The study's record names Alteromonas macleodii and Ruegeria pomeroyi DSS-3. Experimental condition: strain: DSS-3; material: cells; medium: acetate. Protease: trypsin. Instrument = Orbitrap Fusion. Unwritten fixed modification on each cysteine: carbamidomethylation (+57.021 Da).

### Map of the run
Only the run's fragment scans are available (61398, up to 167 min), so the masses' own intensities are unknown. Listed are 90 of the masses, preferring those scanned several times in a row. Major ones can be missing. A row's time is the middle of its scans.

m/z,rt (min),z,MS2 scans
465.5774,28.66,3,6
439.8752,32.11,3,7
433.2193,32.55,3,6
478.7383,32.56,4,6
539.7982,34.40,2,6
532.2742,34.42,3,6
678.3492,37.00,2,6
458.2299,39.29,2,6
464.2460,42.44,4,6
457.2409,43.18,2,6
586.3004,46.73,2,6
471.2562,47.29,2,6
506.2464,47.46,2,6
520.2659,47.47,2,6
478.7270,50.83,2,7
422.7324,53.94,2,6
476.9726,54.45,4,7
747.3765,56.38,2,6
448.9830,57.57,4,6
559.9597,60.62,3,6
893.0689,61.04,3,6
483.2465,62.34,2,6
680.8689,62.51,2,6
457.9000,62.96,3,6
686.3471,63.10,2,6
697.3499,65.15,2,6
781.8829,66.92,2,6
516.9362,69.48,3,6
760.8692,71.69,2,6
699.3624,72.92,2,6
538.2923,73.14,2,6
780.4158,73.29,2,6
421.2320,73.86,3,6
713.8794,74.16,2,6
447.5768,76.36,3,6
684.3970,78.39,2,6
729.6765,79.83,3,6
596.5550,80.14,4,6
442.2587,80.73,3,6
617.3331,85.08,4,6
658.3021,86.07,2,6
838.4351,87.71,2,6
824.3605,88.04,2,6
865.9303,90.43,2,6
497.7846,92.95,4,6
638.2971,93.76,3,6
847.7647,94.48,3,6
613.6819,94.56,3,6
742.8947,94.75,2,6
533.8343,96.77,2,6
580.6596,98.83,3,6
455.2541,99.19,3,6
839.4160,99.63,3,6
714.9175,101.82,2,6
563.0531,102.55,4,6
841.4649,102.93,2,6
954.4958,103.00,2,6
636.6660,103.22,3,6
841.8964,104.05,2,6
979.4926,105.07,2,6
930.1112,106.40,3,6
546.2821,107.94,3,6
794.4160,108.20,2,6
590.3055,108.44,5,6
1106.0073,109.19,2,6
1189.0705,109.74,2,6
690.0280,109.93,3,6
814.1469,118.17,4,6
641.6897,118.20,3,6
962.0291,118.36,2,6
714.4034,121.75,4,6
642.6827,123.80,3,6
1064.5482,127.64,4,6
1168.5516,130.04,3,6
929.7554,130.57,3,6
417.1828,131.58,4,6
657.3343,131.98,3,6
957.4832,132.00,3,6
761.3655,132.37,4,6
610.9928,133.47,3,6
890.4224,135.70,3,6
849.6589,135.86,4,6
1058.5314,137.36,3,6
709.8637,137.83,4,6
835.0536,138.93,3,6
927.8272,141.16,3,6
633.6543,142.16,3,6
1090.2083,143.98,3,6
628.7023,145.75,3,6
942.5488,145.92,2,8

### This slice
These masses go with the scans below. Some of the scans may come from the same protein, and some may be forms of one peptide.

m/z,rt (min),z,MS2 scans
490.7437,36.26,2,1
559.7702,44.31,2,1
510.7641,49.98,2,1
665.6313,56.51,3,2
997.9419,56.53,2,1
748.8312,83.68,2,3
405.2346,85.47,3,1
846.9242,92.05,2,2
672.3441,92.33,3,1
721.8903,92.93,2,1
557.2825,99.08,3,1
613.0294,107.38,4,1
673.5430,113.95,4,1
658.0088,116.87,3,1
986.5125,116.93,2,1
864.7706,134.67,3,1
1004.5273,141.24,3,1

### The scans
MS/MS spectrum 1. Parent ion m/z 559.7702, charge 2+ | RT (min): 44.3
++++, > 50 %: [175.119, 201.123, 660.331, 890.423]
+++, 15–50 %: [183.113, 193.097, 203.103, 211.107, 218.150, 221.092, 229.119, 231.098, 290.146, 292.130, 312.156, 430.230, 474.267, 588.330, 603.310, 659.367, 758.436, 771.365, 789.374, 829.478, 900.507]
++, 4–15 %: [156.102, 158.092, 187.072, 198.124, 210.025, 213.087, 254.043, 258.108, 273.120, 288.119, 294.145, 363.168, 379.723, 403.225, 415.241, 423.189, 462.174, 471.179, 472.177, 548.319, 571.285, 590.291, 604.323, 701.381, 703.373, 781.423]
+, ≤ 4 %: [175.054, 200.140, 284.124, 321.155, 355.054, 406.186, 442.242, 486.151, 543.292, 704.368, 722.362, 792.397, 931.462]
Best candidate: EVTEGEAIDR (0.99)
Labelled peaks: 158.09: y1-NH3 | 175.12: y1 | 187.07: internal-EG | 201.12: a2 | 203.10: internal-TE-CO | 211.11: b2-H2O | 213.09: internal-TE-H2O | 229.12: b2 | 231.10: internal-TE | 258.11: internal-GEA | 273.12: y2-NH3 | 288.12: internal-TEG | 290.15: y2 | 312.16: b3-H2O | 474.27: y4 | 603.31: y5 | 660.33: y6 | 771.37: y7-H2O | 789.37: y7 | 890.42: y8

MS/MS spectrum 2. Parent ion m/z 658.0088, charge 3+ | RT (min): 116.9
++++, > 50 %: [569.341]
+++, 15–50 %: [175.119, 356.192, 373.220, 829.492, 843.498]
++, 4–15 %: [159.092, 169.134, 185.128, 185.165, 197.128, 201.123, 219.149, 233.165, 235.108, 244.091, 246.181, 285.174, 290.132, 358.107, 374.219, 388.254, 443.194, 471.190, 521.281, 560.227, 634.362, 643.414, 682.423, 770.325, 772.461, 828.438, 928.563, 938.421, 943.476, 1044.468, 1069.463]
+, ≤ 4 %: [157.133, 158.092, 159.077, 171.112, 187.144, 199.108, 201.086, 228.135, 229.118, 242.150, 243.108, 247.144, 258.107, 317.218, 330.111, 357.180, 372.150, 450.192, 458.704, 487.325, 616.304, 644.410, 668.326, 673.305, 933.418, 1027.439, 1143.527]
Best candidate: WMGGQLNEQVFLPVPTR (0.99)
Labelled peaks: 158.09: y1-NH3 | 159.09: immonium W | 169.13: internal-PV-CO | 171.11: internal-PT-CO | 175.12: y1 | 197.13: internal-PV | 199.11: internal-PT | 219.15: internal-VF-CO | 228.14: y4-NH3++ | 242.15: internal-QL | 243.11: internal-GGQ | 244.09: internal-NE | 247.14: internal-VF | 258.11: internal-EQ | 285.17: y5++ | 290.13: a2 | 356.19: y3-NH3 | 357.18: internal-LNE | 372.15: internal-NEQ | 373.22: y3 | 560.23: b5 | 569.34: y5 | 682.42: y6 | 770.33: b7-NH3 | 829.49: y7 | 928.56: y8 | 1027.44: b9-NH3 | 1143.53: b10

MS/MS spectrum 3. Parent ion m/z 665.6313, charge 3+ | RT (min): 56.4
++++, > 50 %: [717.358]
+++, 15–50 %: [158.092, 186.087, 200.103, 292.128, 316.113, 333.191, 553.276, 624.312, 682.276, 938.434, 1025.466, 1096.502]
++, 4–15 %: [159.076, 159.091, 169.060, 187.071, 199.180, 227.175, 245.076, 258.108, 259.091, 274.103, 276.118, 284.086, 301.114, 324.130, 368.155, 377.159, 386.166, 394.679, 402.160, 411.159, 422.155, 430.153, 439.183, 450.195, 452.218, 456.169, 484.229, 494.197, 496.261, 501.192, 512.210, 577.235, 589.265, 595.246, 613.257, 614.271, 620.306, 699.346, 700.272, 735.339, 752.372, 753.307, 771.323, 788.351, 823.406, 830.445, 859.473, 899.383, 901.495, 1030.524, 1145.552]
Best candidate: ADHSTTSAQASDAQAGYWK (0.99)
Labelled peaks: 159.08: a2 | 159.09: immonium W | 169.06: b2-H2O | 187.07: b2 | 200.10: internal-AQ | 274.10: internal-ASD | 292.13: internal-AGY | 324.13: b3 | 333.19: y2 | 377.16: b8-H2O++ | 386.17: b8++ | 402.16: internal-QASD | 411.16: b4 | 450.20: b9++ | 494.20: b5-H2O | 512.21: b5 | 553.28: y4 | 595.25: b6-H2O | 613.26: b6 | 624.31: y5 | 682.28: b7-H2O | 735.34: y6-NH3 | 752.37: y6 | 771.32: b8 | 823.41: y7 | 899.38: b9 | 938.43: y8 | 1025.47: y9 | 1096.50: y10
Apparently also in the isolation window: NADEALPPASMSK/2 at m/z 665.82, with 186.09: b2 | 301.11: b3 | 430.15: b4 | 452.22: y4 | 501.19: b5 | 620.31: y6 | 717.36: y7 | 830.45: y8 | 1030.52: y10 | 1145.55: y11

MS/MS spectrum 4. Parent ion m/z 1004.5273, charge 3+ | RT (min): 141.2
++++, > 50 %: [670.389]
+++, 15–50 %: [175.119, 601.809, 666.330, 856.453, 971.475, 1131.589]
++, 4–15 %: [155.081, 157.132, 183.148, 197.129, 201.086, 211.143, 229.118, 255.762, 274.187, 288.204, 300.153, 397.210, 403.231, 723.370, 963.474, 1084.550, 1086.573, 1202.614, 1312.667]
Best candidate: GVAEADHQPLLAELAALDLLDGEPGIEVR (0.90)
Labelled peaks: 155.08: internal-PG | 175.12: y1 | 183.15: internal-PL-CO | 201.09: internal-AE | 211.14: internal-PL | 229.12: internal-LD | 274.19: y2 | 300.15: internal-VAE | 397.21: internal-EPGI | 403.23: y3 | 601.81: b12++ | 666.33: b13++ | 670.39: y6 | 856.45: y8 | 971.48: y9 | 1084.55: y10 | 1131.59: b11 | 1202.61: b12 | 1312.67: y12

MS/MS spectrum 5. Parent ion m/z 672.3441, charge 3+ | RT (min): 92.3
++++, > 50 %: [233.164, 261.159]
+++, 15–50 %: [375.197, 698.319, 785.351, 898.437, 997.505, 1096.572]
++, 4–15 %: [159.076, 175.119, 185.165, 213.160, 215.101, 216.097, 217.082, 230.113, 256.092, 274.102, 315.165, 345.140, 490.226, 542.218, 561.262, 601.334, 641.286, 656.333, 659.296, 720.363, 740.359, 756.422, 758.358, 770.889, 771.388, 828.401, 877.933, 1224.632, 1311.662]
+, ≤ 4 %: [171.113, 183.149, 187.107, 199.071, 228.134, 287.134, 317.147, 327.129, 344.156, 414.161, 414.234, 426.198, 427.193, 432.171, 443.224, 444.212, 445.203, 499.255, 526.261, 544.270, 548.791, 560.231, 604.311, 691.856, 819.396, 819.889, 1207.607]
Best candidate: FLVDTGASQVVLSHADAER (0.99)
Labelled peaks: 159.08: internal-TG | 175.12: y1 | 185.17: internal-LV-CO | 187.11: internal-VD-CO | 199.07: internal-DT-H2O | 213.16: internal-LV | 215.10: internal-VD | 216.10: internal-SQ | 217.08: internal-DT | 228.13: internal-QV | 230.11: internal-TGA | 233.16: a2 | 256.09: internal-DTG-H2O | 261.16: b2 | 274.10: internal-DTG | 287.13: y2-NH3 | 315.17: internal-SQV | 317.15: internal-TGAS | 344.16: internal-GASQ | 345.14: internal-DTGA | 375.20: y3 | 414.23: internal-SQVV | 490.23: y4 | 499.26: y9++ | 548.79: y10++ | 561.26: y5 | 604.31: y11-NH3++ | 656.33: y12++ | 691.86: y13++ | 698.32: y6 | 720.36: y14++ | 770.89: y15++ | 771.39: y15++ M+1 | 785.35: y7 | 819.40: y16-H2O++ | 819.89: y16-NH3++ | 828.40: y16++ | 877.93: y17++ | 898.44: y8 | 997.51: y9 | 1096.57: y10 | 1207.61: y11-NH3 | 1224.63: y11 | 1311.66: y12

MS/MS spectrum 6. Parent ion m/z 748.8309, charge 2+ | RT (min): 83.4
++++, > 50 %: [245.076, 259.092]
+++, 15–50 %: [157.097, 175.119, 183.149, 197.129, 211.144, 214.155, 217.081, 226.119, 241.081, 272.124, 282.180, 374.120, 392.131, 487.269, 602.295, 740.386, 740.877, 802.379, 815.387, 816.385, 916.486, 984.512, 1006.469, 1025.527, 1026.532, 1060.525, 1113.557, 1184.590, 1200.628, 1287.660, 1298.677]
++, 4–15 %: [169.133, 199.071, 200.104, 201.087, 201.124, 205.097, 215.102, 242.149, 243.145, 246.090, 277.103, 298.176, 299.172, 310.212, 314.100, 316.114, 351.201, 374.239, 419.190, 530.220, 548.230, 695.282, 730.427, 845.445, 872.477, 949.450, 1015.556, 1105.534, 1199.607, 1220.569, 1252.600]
Best candidate: MNKLDAEFGVDEE (0.99)
Labelled peaks: 246.09: b2 | 259.09: y2-H2O | 272.12: internal-GVD | 277.10: y2 | 316.11: internal-DAE | 374.12: y3-H2O | 392.13: y3 | 419.19: internal-FGVD | 487.27: b4 | 548.23: y5 | 602.30: b5 | 695.28: y6 | 802.38: b7 | 949.45: b8 | 1006.47: b9 | 1105.53: b10 | 1220.57: b11

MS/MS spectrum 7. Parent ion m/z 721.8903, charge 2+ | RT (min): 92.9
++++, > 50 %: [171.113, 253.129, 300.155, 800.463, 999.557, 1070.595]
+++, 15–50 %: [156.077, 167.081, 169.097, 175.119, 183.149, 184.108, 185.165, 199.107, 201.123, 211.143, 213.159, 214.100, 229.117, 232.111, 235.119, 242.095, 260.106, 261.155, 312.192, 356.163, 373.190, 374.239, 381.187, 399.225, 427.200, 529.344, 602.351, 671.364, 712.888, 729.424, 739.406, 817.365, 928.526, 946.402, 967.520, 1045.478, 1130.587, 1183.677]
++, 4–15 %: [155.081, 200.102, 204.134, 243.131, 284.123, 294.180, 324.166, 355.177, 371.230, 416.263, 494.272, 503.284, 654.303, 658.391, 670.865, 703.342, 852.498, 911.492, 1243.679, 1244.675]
Best candidate: QMLAAQAAEIGLAR (0.99)
Labelled peaks: 175.12: y1 | 232.11: a2 | 242.10: b2-H2O | 260.11: b2 | 300.16: internal-EIG | 355.18: b3-H2O | 356.16: b3-NH3 | 373.19: b3 | 416.26: y4 | 427.20: b4-NH3 | 529.34: y5 | 658.39: y6 | 712.89: p-H2O++ | 729.42: y7 | 800.46: y8 | 911.49: y9-NH3 | 928.53: y9 | 999.56: y10 | 1070.60: y11 | 1183.68: y12

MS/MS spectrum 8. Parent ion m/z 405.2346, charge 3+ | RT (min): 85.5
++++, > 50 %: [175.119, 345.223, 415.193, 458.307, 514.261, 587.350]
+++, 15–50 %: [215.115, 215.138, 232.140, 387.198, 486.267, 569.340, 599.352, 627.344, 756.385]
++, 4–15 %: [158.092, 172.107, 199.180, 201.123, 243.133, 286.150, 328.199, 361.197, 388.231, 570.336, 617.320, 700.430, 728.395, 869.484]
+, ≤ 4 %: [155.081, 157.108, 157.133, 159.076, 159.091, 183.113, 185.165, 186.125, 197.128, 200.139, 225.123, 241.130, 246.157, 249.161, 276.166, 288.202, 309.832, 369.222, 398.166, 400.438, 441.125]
Best candidate: LEDRLVDVVR (0.90)
Labelled peaks: 157.11: y1-H2O | 158.09: y1-NH3 | 175.12: y1 | 215.14: a2 | 225.12: b2-H2O | 243.13: b2 | 486.27: a4 | 514.26: b4 | 569.34: y5-H2O | 587.35: y5 | 599.35: a5 | 627.34: b5 | 700.43: y6

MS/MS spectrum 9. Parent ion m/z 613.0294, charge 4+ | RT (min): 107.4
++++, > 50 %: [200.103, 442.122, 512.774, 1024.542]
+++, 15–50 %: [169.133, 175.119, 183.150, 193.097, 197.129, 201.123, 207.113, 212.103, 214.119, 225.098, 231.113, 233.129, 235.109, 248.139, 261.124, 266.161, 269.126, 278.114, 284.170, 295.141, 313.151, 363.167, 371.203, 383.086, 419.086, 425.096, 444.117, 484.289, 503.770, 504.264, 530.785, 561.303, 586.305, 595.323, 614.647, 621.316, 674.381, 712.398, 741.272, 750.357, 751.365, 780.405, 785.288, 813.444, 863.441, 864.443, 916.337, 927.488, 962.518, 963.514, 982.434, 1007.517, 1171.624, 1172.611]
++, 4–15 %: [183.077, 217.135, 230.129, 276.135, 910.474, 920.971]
Best candidate: no confident match

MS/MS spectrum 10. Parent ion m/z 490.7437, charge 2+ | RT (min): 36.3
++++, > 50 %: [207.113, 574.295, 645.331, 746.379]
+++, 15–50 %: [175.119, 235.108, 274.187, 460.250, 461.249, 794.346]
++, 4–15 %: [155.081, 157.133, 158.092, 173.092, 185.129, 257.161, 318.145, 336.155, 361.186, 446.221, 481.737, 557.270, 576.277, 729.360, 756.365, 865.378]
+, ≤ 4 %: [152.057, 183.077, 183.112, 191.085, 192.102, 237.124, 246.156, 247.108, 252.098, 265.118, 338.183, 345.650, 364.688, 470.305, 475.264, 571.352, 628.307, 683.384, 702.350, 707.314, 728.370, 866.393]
Best candidate: AYTANGEVR (0.99)
Labelled peaks: 155.08: internal-TA-H2O | 158.09: y1-NH3 | 173.09: internal-TA | 175.12: y1 | 207.11: a2 | 235.11: b2 | 237.12: internal-YT-CO | 247.11: internal-YT-H2O | 257.16: y2-NH3 | 265.12: internal-YT | 274.19: y2 | 318.15: b3-H2O | 336.16: b3 | 364.69: y7-H2O++ | 446.22: y8-H2O++ | 460.25: y4 | 481.74: p-H2O++ | 557.27: y5-NH3 | 574.30: y5 | 628.31: y6-NH3 | 645.33: y6 | 728.37: y7-H2O | 729.36: y7-NH3 | 746.38: y7

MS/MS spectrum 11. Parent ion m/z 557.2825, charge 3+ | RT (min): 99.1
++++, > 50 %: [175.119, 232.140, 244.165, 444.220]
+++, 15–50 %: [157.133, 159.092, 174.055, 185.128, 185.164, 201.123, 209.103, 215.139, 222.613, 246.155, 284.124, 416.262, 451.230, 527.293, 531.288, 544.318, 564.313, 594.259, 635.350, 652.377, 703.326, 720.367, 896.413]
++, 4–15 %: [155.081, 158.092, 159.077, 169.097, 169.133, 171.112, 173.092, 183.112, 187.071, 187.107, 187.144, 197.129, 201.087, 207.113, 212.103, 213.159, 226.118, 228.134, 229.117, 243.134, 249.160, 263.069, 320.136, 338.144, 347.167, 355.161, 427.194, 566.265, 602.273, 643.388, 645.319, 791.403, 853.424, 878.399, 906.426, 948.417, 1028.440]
Best candidate: DITHGDLSGMVQGLAR (0.99)
Labelled peaks: 158.09: y1-NH3 | 175.12: y1 | 201.12: a2 | 229.12: b2 | 246.16: y2 | 320.14: b6++ | 416.26: y4 | 451.23: y9-NH3++ | 527.29: y5-NH3 | 544.32: y5 | 643.39: y6 | 878.40: b9-H2O | 896.41: b9

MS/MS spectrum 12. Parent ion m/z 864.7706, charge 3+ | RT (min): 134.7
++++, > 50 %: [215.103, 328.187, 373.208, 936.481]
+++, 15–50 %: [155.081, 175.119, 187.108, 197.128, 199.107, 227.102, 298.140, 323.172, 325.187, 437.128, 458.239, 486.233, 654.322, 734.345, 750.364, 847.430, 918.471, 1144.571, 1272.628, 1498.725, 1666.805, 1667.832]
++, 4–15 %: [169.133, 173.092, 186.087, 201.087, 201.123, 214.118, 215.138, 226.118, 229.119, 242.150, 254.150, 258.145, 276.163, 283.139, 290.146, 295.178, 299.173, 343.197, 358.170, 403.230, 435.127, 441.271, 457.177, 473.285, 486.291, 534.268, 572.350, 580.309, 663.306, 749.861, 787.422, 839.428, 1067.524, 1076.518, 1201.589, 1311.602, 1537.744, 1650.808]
Best candidate: DVLLPGPAYPAPEAGPEALAEMIDR (0.99)
Labelled peaks: 175.12: y1 | 187.11: a2 | 215.10: b2 | 226.12: internal-GPA | 290.15: y2 | 298.14: internal-APE | 323.17: internal-PGPA | 328.19: b3 | 403.23: y3 | 441.27: b4 | 486.23: internal-PGPAY | 534.27: y4 | 663.31: y5 | 734.35: y6 | 749.86: y14++ | 847.43: y7 | 918.47: y8 | 1067.52: y21-H2O++ | 1076.52: y21++ | 1144.57: y10 | 1201.59: y11 | 1272.63: y12 | 1498.73: y14 | 1666.81: y16

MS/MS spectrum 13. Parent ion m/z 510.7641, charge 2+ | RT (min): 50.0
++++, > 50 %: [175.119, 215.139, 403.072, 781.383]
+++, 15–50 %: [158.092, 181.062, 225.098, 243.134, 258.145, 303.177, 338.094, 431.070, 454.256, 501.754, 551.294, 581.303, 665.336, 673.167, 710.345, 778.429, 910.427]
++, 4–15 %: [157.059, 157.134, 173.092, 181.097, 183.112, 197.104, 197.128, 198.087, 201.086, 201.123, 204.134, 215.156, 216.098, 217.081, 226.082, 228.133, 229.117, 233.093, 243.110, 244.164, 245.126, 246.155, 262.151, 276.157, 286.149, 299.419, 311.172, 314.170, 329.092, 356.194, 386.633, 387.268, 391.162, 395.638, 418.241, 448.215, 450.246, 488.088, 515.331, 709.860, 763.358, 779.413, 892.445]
Best candidate: QNLNTFQR (0.99)
Labelled peaks: 158.09: y1-NH3 | 175.12: y1 | 225.10: b2-H2O | 226.08: b2-NH3 | 243.11: b2 | 286.15: y2-NH3 | 303.18: y2 | 356.19: b3 | 450.25: y3 | 501.75: p-H2O++ | 551.29: y4 | 665.34: y5 | 778.43: y6

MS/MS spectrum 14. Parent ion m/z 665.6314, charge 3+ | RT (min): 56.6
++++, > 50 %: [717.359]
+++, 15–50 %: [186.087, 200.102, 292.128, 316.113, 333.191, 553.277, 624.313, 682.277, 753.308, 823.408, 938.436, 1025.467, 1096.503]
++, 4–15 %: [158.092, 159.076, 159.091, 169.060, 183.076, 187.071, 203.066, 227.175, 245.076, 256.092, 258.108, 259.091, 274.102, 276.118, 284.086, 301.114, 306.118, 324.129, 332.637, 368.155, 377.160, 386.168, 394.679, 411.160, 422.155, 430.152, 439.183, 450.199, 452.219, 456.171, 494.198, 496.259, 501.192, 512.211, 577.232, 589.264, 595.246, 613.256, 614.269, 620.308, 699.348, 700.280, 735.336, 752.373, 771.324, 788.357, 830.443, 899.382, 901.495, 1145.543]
Same precursor as scan 3 and at about the same time. Shared peaks include scan 3's y2, y4, y5, y6, y7, y8, y9 and y10.
Best candidate: ADHSTTSAQASDAQAGYWK (0.99)
Labelled peaks: 159.08: a2 | 159.09: immonium W | 169.06: b2-H2O | 187.07: b2 | 200.10: internal-AQ | 203.07: internal-SD | 256.09: internal-ASD-H2O | 274.10: internal-ASD | 292.13: internal-AGY | 306.12: b3-H2O | 324.13: b3 | 333.19: y2 | 377.16: b8-H2O++ | 386.17: b8++ | 411.16: b4 | 450.20: b9++ | 494.20: b5-H2O | 496.26: y3 | 512.21: b5 | 553.28: y4 | 595.25: b6-H2O | 613.26: b6 | 624.31: y5 | 682.28: b7-H2O | 752.37: y6 | 753.31: b8-H2O | 771.32: b8 | 823.41: y7 | 899.38: b9 | 938.44: y8 | 1025.47: y9 | 1096.50: y10
Apparently also in the isolation window: NADEALPPASMSK/2 at m/z 665.82, with 186.09: b2 | 301.11: b3 | 452.22: y4 | 501.19: b5 | 620.31: y6 | 717.36: y7 | 830.44: y8 | 1145.54: y11

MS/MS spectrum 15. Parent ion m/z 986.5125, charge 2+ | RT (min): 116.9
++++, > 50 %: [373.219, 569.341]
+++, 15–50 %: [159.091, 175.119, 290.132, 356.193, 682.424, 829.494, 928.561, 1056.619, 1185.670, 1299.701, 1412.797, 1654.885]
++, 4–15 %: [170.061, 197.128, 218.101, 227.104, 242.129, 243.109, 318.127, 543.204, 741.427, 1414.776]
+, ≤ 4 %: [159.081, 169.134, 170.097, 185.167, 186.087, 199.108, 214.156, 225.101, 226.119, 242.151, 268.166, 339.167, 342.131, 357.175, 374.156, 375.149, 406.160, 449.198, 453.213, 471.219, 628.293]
Same neutral mass as scan 2, in a different charge state and at about the same time. Recurring here: scan 2's y1, y3, y5, y6, y7 and y8.
Best candidate: WMGGQLNEQVFLPVPTR (0.99)
Labelled peaks: 159.09: immonium W | 169.13: internal-PV-CO | 175.12: y1 | 186.09: internal-GQ | 197.13: internal-PV | 199.11: internal-PT | 214.16: internal-QL-CO | 242.15: internal-QL | 243.11: internal-GGQ | 290.13: a2 | 318.13: b2 | 339.17: internal-LNE-H2O | 356.19: y3-NH3 | 357.18: internal-LNE | 373.22: y3 | 375.15: b3 | 471.22: internal-NEQV | 543.20: b5-NH3 | 569.34: y5 | 682.42: y6 | 829.49: y7 | 928.56: y8 | 1056.62: y9 | 1185.67: y10 | 1299.70: y11 | 1412.80: y12 | 1654.89: y15

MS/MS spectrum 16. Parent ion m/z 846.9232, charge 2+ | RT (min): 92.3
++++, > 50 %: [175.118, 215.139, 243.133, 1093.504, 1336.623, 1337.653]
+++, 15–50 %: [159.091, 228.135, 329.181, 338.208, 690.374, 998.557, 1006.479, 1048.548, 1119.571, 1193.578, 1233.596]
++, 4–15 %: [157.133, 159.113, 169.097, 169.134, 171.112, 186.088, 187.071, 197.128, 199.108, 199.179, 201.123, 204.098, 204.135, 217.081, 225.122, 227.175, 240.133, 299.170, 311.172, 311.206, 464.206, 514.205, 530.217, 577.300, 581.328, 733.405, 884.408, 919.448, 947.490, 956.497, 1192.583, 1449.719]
Best candidate: INTMNATVDVSGFAPR (0.90)
Labelled peaks: 175.12: y1 | 228.14: b2 | 311.17: b3-H2O | 329.18: b3 | 733.41: y7 | 947.49: y9 | 1048.55: y10 | 1119.57: y11
Apparently also in the isolation window: EILGSVSSNDILSSDR/2 at m/z 846.43, with 243.13: b2 | 464.21: y4 | 690.37: y6 | 919.45: y8 | 1006.48: y9 | 1093.50: y10 | 1192.58: y11 | 1336.62: y13 | 1449.72: y14

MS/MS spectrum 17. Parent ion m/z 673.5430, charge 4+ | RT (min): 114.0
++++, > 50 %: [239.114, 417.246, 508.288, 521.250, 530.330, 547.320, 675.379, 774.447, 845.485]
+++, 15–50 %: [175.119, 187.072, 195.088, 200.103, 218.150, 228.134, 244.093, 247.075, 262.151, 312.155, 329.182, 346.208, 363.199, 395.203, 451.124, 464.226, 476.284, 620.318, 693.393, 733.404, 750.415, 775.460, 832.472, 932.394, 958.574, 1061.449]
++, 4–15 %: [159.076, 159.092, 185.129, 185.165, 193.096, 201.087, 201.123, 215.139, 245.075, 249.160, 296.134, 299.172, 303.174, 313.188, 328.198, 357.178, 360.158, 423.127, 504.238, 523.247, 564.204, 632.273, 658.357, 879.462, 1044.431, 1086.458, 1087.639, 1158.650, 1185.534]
Best candidate: no confident match
Some peaks fit a peptide that may have been co-isolated: MDISNATQAELAVQAITSR/3 at m/z 673.68, with 175.12: y1 | 247.08: b2 | 262.15: y2 | 360.16: b3 | 363.20: y3 | 476.28: y4 | 547.32: y5 | 632.27: b6 | 675.38: y6 | 774.45: y7 | 845.49: y8 | 958.57: y9 | 1158.65: y11

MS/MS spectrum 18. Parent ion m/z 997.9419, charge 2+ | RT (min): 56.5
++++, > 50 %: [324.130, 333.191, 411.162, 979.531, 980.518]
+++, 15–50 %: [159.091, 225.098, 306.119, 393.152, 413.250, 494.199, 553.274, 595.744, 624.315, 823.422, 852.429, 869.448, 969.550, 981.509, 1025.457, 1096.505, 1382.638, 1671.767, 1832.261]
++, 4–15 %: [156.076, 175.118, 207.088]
Same neutral mass as scan 3, at another charge and at about the same time. Shared peaks include scan 3's b3, b4, y2, y4, y5, y7, y9 and y10.
Best candidate: ADHSTTSAQASDAQAGYWK (0.99)
Labelled peaks: 159.09: immonium W | 207.09: internal-HS-H2O | 225.10: internal-HS | 306.12: b3-H2O | 324.13: b3 | 333.19: y2 | 393.15: b4-H2O | 411.16: b4 | 494.20: b5-H2O | 553.27: y4 | 624.32: y5 | 823.42: y7 | 1025.46: y9 | 1096.51: y10 | 1382.64: y13 | 1671.77: y16

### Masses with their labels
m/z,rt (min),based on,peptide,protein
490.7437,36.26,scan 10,AYTANGEVR,Peptidase A2 domain-containing protein (Q5LQN9)
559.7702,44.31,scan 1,EVTEGEAIDR,CobG (Q5LPI4)
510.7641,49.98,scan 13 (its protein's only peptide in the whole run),QNLNTFQR,TROVE domain protein (Q5LWW2) (rests on one peptide)
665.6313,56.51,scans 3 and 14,ADHSTTSAQASDAQAGYWK,Sodium symporter small subunit domain-containing protein (Q5LSF7)
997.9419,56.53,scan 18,ADHSTTSAQASDAQAGYWK,Sodium symporter small subunit domain-containing protein (Q5LSF7)
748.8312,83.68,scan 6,MNKLDAEFGVDEE,Sodium symporter small subunit domain-containing protein (Q5LSF7)
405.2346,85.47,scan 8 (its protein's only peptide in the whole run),LEDRLVDVVR,"Transcriptional regulator, LysR family (Q5LRF7) (rests on one peptide)"
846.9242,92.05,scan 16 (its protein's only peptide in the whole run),INTMNATVDVSGFAPR,"Adenylate/guanylate cyclase/hydrolase, alpha/beta fold family (Q5LP28) (rests on one peptide)"
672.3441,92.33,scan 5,FLVDTGASQVVLSHADAER,Peptidase A2 domain-containing protein (Q5LQN9)
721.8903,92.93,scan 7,QMLAAQAAEIGLAR,"Transcriptional regulator, Crp/Fnr family (Q5LTS7)"
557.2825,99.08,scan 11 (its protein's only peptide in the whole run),DITHGDLSGMVQGLAR,acsA (rests on one peptide)
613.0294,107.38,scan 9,not assigned,-
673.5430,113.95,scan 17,not assigned,-
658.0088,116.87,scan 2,WMGGQLNEQVFLPVPTR,"Transcriptional regulator, Crp/Fnr family (Q5LTS7)"
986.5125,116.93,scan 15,WMGGQLNEQVFLPVPTR,"Transcriptional regulator, Crp/Fnr family (Q5LTS7)"
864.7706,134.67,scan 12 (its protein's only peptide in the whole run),DVLLPGPAYPAPEAGPEALAEMIDR,"Glycosyltransferase, group 1 (Q5LVZ1) (rests on one peptide)"
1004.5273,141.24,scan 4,GVAEADHQPLLAELAALDLLDGEPGIEVR,CobG (Q5LPI4)

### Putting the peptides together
- Scans 1 and 4: 2 peptides of CobG (SPO2864, Q5LPI4). These scans cover residues 66-94 and 170-179 of its 375 residues.
- Scans 2, 7 and 15: 2 peptides of Transcriptional regulator, Crp/Fnr family (SPO1335, Q5LTS7). These scans cover residues 19-32 and 132-148 of its 222 residues.
- Scans 3, 6, 14 and 18: 2 peptides of Sodium symporter small subunit domain-containing protein (SPO1811, Q5LSF7). These scans cover residues 2-20 and 82-94 of its 94 residues.
- Scans 5 and 10: 2 peptides of Peptidase A2 domain-containing protein (SPO2449, Q5LQN9). These scans cover residues 98-116 and 130-138 of its 193 residues.